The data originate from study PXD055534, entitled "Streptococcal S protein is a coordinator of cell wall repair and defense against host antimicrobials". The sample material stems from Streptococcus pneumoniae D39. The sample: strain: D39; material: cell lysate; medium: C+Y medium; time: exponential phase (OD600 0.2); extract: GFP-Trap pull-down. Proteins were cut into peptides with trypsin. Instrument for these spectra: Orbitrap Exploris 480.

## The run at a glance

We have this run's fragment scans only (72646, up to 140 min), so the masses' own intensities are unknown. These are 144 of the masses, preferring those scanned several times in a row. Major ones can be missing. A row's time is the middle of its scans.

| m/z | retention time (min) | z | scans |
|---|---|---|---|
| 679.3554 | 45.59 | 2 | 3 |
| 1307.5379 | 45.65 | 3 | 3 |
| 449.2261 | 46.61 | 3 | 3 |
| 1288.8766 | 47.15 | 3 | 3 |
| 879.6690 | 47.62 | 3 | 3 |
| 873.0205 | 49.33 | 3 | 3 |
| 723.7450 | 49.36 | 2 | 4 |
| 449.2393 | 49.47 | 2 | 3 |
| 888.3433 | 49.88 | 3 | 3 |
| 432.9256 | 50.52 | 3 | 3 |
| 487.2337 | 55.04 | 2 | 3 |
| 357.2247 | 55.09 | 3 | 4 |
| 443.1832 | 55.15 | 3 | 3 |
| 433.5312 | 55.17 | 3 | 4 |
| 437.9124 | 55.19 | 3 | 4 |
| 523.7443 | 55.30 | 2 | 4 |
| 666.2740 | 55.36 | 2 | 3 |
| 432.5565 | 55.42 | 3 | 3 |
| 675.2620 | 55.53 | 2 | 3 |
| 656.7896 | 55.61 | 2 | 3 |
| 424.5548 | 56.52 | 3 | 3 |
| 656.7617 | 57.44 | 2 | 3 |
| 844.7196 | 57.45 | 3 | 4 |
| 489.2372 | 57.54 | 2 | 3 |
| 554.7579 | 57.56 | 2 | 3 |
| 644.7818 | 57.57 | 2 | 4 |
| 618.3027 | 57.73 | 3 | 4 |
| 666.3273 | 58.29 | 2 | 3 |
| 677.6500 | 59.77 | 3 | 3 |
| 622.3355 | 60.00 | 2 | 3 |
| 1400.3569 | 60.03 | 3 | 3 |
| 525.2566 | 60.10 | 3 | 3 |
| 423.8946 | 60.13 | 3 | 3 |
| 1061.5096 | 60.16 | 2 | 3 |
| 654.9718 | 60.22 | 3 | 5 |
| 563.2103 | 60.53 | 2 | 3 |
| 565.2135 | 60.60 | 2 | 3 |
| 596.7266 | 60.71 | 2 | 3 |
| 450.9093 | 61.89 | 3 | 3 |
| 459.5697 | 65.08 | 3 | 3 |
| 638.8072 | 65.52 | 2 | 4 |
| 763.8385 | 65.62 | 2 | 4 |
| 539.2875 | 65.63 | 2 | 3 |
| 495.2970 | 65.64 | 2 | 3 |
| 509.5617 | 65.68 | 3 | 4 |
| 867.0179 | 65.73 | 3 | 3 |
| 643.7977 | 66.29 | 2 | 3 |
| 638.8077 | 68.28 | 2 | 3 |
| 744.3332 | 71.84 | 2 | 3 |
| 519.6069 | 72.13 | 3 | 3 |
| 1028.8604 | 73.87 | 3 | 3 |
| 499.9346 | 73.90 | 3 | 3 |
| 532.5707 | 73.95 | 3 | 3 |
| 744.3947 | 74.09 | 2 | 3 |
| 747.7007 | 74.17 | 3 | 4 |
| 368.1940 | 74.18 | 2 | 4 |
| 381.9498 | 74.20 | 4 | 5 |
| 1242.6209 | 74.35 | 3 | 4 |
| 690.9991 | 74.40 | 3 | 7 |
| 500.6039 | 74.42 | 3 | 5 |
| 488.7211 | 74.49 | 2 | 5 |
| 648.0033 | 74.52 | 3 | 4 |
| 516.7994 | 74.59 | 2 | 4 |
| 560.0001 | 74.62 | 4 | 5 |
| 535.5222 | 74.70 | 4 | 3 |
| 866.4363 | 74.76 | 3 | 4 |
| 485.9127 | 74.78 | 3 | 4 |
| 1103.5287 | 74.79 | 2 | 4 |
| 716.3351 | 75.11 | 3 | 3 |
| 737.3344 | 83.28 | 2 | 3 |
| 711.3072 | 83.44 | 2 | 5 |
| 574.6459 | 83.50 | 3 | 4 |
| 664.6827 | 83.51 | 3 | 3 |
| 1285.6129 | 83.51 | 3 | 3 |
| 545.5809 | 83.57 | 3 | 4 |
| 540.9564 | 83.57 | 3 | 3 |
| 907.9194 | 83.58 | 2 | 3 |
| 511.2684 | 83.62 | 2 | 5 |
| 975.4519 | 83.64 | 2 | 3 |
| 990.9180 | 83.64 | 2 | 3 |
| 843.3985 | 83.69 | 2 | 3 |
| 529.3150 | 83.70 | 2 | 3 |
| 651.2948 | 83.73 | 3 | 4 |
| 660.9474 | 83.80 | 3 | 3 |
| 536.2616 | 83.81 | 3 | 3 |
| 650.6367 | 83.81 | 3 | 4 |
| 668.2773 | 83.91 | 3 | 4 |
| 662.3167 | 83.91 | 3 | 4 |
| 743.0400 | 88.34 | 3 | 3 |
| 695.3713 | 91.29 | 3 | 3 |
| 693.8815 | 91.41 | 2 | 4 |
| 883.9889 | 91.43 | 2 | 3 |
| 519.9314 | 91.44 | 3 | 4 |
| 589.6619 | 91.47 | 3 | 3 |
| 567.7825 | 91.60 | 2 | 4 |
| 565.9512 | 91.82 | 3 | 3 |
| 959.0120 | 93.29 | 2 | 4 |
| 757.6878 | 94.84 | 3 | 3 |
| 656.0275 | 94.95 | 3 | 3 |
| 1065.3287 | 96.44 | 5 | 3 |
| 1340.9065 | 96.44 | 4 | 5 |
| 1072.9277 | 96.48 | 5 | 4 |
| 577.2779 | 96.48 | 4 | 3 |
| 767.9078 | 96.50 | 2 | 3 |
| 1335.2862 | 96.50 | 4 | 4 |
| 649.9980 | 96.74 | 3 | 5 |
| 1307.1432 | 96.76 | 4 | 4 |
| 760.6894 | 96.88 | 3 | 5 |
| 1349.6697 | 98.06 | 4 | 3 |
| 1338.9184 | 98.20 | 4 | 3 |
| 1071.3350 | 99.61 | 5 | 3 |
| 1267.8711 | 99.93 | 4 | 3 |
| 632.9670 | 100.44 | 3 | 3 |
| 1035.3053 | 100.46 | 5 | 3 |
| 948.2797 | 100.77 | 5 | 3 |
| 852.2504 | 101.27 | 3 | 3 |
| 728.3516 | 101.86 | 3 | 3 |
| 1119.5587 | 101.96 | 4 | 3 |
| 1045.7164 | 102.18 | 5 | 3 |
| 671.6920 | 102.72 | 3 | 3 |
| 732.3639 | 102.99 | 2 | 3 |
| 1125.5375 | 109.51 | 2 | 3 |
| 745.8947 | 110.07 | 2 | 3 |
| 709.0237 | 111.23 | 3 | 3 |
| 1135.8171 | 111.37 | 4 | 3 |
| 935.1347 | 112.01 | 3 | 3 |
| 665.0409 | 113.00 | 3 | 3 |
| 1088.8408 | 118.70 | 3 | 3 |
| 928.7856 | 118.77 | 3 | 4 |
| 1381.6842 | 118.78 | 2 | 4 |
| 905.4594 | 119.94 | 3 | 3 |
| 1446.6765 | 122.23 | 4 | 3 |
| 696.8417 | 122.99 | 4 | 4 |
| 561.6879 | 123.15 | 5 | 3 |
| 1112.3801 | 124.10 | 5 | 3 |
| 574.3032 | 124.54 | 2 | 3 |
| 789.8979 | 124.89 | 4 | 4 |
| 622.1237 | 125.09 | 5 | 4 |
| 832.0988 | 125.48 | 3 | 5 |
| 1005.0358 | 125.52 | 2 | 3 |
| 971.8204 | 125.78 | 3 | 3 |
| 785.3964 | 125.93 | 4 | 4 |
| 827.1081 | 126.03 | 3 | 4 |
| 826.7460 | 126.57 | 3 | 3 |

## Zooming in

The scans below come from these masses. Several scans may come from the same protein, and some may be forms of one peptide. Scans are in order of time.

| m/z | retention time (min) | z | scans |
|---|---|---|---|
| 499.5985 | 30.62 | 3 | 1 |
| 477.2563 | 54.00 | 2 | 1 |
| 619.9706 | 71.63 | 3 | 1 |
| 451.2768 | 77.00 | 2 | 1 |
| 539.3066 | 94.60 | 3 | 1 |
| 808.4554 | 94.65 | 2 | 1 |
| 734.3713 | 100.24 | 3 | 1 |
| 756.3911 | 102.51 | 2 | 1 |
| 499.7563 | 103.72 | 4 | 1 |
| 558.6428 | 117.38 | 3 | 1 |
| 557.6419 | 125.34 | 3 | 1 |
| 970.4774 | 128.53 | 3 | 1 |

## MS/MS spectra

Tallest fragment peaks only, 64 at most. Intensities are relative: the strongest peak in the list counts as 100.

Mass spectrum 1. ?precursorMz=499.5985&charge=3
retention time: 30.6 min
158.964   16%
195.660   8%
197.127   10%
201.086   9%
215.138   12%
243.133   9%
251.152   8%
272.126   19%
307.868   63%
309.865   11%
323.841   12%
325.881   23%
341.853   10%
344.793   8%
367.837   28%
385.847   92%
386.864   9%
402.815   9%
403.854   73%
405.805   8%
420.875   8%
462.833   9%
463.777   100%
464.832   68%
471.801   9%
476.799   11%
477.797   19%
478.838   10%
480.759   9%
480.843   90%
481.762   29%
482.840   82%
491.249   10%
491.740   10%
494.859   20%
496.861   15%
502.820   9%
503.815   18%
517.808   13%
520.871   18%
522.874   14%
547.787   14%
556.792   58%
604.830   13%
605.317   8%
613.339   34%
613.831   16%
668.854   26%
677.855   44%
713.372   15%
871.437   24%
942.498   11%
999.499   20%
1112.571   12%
Sequences that fit: {"AAEIIQSNRETHK": 0.99}
Protein: ATP-dependent zinc metalloprotease FtsH (ftsH, P59652)
Fragment matches: 871.437 [y7], 999.499 [y8], 613.339 [y10++], 677.855 [y11++], 272.126 [b3], 713.372 [b7], 1112.571 [b10], 556.792 [b10++], 491.249 [y8-H2O++], 491.740 [y8-NH3++], 604.830 [y10-NH3++], 668.854 [y11-H2O++], 547.787 [b10-H2O++]

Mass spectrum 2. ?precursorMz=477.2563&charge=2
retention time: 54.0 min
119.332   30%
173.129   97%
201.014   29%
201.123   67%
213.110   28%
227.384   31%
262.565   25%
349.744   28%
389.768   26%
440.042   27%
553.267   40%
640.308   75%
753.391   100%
Sequences that fit: {"TVLSYGTGR": 0.90}
Protein: Penicillin-binding protein 1A (pbpA, Q8DR59)
Fragment matches: 553.267 [y5], 640.308 [y6], 753.391 [y7], 201.123 [b2], 173.129 [a2]

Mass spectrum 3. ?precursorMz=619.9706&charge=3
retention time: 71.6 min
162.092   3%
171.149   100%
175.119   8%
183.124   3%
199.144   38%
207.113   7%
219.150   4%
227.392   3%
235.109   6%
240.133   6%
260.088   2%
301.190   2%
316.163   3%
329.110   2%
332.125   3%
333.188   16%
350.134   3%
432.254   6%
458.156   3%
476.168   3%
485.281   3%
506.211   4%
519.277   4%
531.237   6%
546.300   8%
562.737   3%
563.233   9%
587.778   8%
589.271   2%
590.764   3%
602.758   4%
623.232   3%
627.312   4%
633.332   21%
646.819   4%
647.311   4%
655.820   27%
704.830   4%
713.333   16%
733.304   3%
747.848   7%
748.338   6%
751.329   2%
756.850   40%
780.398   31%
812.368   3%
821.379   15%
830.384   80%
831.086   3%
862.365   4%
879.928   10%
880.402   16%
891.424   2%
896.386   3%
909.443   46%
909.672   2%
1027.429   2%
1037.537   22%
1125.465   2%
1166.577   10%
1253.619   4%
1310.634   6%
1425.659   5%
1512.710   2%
Sequences that fit: {"VVFSDGSEKEFSNVGTR": 0.99}
Protein: Penicillin-binding protein 1A (pbpA, Q8DR59) (or a close relative)
Fragment matches: 175.119 [y1], 333.188 [y3], 432.254 [y4], 546.300 [y5], 633.332 [y6], 780.398 [y7], 909.443 [y8], 1037.537 [y9], 519.277 [y9++], 1166.577 [y10], 1253.619 [y11], 627.312 [y11++], 1310.634 [y12], 655.820 [y12++], 1425.659 [y13], 713.333 [y13++], 756.850 [y14++], 830.384 [y15++], 199.144 [b2], 316.163 [y3-NH3], 891.424 [y8-H2O], 646.819 [y12-H2O++], 647.311 [y12-NH3++], 747.848 [y14-H2O++], 748.338 [y14-NH3++], 171.149 [a2], 207.113 [internal FS-CO], 235.109 [internal FS], 260.088 [internal SDG], 332.125 [internal FSD-H2O], 350.134 [internal FSD]

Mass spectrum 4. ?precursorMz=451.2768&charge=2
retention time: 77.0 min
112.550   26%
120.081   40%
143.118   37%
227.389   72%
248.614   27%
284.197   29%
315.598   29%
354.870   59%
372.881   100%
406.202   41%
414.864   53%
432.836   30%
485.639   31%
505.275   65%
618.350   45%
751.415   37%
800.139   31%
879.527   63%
Sequences that fit: {"GLILVGSSR": 0.45, "GLLLVGSSR": 0.45}
Protein: Ribulose-5-phosphate reductase (tarJ, Q8DPI3)
Fragment matches (first sequence): 406.202 [y4], 505.275 [y5], 618.350 [y6], 284.197 [b3], 143.118 [a2]

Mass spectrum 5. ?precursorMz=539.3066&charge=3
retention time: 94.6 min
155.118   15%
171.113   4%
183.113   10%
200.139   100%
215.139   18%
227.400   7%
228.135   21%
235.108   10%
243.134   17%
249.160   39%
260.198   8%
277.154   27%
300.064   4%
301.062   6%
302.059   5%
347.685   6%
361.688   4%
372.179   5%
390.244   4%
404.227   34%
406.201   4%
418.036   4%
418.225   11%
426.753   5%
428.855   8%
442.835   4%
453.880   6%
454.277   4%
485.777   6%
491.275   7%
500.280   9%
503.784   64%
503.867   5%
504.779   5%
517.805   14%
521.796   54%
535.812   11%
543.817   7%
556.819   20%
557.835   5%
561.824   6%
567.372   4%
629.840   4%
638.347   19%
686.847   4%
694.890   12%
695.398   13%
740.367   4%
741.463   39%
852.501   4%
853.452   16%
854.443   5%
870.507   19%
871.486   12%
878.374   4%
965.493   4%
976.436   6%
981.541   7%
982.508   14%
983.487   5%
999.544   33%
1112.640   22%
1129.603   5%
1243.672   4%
Sequences that fit: {"NILYLEEPVREIK": 0.99}
Protein: Ribulose-5-phosphate reductase (tarJ, Q8DPI3)
Fragment matches: 260.198 [y2], 741.463 [y6], 870.507 [y7], 999.544 [y8], 500.280 [y8++], 1112.640 [y9], 556.819 [y9++], 638.347 [y10++], 694.890 [y11++], 228.135 [b2], 852.501 [y7-H2O], 426.753 [y7-H2O++], 981.541 [y8-H2O], 982.508 [y8-NH3], 491.275 [y8-H2O++], 629.840 [y10-NH3++], 200.139 [a2], 372.179 [internal LEE], 406.201 [internal YLE]

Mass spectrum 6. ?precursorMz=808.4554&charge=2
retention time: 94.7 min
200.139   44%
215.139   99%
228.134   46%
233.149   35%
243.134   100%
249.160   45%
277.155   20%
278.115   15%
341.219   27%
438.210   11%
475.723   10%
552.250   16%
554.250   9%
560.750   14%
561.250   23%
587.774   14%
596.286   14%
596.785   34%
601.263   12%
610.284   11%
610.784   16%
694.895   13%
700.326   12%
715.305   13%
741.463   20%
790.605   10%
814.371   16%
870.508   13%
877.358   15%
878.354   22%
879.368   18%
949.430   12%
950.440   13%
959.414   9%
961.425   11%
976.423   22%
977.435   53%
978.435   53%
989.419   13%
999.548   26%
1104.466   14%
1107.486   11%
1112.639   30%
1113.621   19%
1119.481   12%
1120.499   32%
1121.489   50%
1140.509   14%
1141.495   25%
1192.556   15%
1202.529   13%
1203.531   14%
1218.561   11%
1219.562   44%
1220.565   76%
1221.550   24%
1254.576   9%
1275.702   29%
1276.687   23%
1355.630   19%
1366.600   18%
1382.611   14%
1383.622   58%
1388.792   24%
The same neutral mass as scan 5, at another charge and at about the same time. Shared peaks include scan 5's b2, y6, y7, y8, y9 and y11++.
Sequences that fit: {"NILYLEEPVREIK": 0.99}
Protein: Ribulose-5-phosphate reductase (tarJ, Q8DPI3)
Fragment matches: 741.463 [y6], 870.508 [y7], 999.548 [y8], 1112.639 [y9], 1275.702 [y10], 1388.792 [y11], 694.895 [y11++], 228.134 [b2], 341.219 [b3], 200.139 [a2]

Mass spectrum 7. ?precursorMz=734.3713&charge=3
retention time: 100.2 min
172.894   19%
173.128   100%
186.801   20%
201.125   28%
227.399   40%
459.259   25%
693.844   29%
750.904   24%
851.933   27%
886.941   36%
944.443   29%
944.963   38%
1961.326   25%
Sequences that fit: {"SIIDASDIDEAEDRVIAGPSK": 0.90}
Protein: ATP-dependent zinc metalloprotease FtsH (ftsH, P59652)
Fragment matches: 459.259 [y5], 693.844 [y13++], 886.941 [y17++], 944.443 [y18++], 201.125 [b2], 173.128 [a2]

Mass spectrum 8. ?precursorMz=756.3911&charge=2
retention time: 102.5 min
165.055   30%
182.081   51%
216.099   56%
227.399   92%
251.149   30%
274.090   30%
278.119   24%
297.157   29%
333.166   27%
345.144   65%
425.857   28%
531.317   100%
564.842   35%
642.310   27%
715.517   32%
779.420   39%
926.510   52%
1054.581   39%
Sequences that fit: {"EGTGIQFFTPSVTK": 0.90}
Protein: ATP-dependent zinc metalloprotease FtsH (ftsH, P59652)
Fragment matches: 531.317 [y5], 779.420 [y7], 926.510 [y8], 345.144 [b4], 216.099 [internal GTG]

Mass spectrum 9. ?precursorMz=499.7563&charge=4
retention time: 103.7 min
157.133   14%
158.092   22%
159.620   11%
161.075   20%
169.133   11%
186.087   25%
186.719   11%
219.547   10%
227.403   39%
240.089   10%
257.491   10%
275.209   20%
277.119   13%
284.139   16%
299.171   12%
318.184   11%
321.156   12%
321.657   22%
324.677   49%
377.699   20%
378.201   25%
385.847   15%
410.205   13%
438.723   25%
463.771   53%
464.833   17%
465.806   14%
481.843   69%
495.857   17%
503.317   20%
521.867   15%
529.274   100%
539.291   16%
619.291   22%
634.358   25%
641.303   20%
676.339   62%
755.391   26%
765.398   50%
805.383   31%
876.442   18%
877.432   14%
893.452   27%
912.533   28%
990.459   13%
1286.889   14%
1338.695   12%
Sequences that fit: {"SGRIDFENAIQMMEVKK": 0.99}
Protein: Ribulose-5-phosphate reductase (tarJ, Q8DPI3)
Fragment matches: 275.209 [y2], 503.317 [y4], 634.358 [y5], 765.398 [y6], 893.452 [y7], 539.291 [y9++], 529.274 [b5], 676.339 [b6], 805.383 [b7], 990.459 [b9], 438.723 [y7-NH3++], 299.171 [internal NAI]

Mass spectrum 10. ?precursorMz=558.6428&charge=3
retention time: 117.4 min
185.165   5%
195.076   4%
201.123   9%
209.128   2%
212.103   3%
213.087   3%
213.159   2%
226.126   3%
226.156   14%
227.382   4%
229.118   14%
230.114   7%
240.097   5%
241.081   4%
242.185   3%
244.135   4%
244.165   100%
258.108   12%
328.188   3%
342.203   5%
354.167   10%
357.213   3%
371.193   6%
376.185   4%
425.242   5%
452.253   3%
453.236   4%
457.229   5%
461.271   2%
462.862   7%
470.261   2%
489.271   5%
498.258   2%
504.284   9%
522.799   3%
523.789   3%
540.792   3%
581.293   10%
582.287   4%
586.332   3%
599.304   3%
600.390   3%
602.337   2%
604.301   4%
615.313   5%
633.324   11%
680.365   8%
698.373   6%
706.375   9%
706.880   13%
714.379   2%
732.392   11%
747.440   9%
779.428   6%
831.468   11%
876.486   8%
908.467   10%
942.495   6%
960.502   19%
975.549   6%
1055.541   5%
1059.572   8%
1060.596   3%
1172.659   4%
Sequences that fit: {"QELVEVVEFLKDPK as its M+1 isotope": 0.99}
Protein: ATP-dependent zinc metalloprotease FtsH (ftsH, P59652)
Fragment matches: 244.165 [y2], 747.440 [y6], 876.486 [y7], 975.549 [y8], 602.337 [y10++], 258.108 [b2], 371.193 [b3], 470.261 [b4], 599.304 [b5], 698.373 [b6], 226.156 [y2-H2O], 240.097 [b2-H2O], 241.081 [b2-NH3], 354.167 [b3-NH3], 452.253 [b4-H2O], 453.236 [b4-NH3], 581.293 [b5-H2O], 680.365 [b6-H2O], 779.428 [b7-H2O], 908.467 [b8-H2O], 1055.541 [b9-H2O], 706.375 [b12-H2O++], 230.114 [a2], 185.165 [internal LV-CO], 201.123 [internal VE-CO], 213.087 [internal DP], 213.159 [internal LV], 229.118 [internal VE], 242.185 [internal LK], 328.188 [internal VEV], 342.203 [internal ELV], 357.213 [internal LKD], 376.185 [internal VEF], 457.229 [internal EVVE], 489.271 [internal VEFL], 504.284 [internal FLKD], 706.880 [b12-H2O++ isotope]

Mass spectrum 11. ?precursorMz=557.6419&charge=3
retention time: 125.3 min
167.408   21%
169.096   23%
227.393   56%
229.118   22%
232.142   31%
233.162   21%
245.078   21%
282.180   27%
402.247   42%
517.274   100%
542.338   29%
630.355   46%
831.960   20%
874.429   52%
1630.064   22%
Sequences that fit: {"AAPAIIFIDEIDAVGR": 0.90}
Protein: ATP-dependent zinc metalloprotease FtsH (ftsH, P59652)
Fragment matches: 232.142 [y2], 402.247 [y4], 517.274 [y5], 630.355 [y6], 874.429 [y8], 169.096 [internal AP], 229.118 [internal ID], 245.078 [internal DE], 282.180 [internal PAI], 542.338 [internal PAIIF]

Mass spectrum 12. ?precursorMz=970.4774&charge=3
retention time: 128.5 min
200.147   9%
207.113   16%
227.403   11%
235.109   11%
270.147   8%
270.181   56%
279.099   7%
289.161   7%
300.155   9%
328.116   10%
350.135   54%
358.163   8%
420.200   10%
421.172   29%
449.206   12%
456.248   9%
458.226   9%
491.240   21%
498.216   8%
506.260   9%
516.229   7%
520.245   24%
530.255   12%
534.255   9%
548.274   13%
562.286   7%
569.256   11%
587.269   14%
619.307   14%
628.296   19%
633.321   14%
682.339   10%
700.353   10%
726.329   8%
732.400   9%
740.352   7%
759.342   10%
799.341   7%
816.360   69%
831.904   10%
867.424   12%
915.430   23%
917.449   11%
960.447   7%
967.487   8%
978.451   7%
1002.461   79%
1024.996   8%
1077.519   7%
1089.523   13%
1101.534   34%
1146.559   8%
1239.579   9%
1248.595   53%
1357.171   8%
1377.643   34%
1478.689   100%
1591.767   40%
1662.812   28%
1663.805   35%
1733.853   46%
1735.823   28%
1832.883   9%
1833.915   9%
Sequences that fit: {"VVAYDAIEDTVAAITEFVSVGMHAMNR": 0.99}
Protein: Ribulose-5-phosphate reductase (tarJ, Q8DPI3)
Fragment matches: 289.161 [y2], 420.200 [y3], 491.240 [y4], 628.296 [y5], 759.342 [y6], 816.360 [y7], 915.430 [y8], 458.226 [y8++], 1002.461 [y9], 1101.534 [y10], 1248.595 [y11], 1377.643 [y12], 1478.689 [y13], 1591.767 [y14], 1662.812 [y15], 831.904 [y15++], 1733.853 [y16], 867.424 [y16++], 1832.883 [y17], 967.487 [y18++], 1024.996 [y19++], 1089.523 [y20++], 270.181 [b3], 548.274 [b5], 619.307 [b6], 732.400 [b7], 1077.519 [b10], 799.341 [y7-NH3], 530.255 [b5-H2O], 207.113 [internal AY-CO], 235.109 [internal AY], 279.099 [internal YD], 300.155 [internal DAI], 350.135 [internal AYD], 358.163 [internal IED], 421.172 [internal AYDA], 449.206 [internal VAYD], 1663.805 [y15 isotope]

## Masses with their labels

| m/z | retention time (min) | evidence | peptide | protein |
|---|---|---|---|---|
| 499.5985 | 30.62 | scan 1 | AAEIIQSNRETHK | ftsH |
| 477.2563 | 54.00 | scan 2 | TVLSYGTGR | pbpA |
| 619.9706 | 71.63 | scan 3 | VVFSDGSEKEFSNVGTR | pbpA (or a close relative) |
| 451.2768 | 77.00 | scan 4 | GLILVGSSR (I or L uncertain) | tarJ |
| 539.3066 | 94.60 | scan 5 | NILYLEEPVREIK | tarJ |
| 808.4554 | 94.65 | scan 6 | NILYLEEPVREIK | tarJ |
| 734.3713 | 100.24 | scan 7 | SIIDASDIDEAEDRVIAGPSK | ftsH |
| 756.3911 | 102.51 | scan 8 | EGTGIQFFTPSVTK | ftsH |
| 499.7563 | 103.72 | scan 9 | SGRIDFENAIQMMEVKK | tarJ |
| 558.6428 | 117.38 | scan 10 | QELVEVVEFLKDPK as its M+1 isotope | ftsH |
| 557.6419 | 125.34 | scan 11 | AAPAIIFIDEIDAVGR | ftsH |
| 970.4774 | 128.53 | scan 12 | VVAYDAIEDTVAAITEFVSVGMHAMNR | tarJ |

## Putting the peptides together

- Scans 1, 7, 8, 10 and 11: 5 peptides of ATP-dependent zinc metalloprotease FtsH (ftsH, P59652). These scans cover residues 81-94, 197-210, 278-293, 413-433 and 590-602 of its 652 residues.
- Scans 2 and 3: 2 peptides of Penicillin-binding protein 1A (pbpA, Q8DR59). These scans cover residues 505-521 and 537-545 of its 719 residues. 1 of the peptides could also come from a close relative.
- Scans 4, 5, 6, 9 and 12: 4 peptides of Ribulose-5-phosphate reductase (tarJ, Q8DPI3). These scans cover residues 136-162, 280-305 and 312-324 of its 346 residues.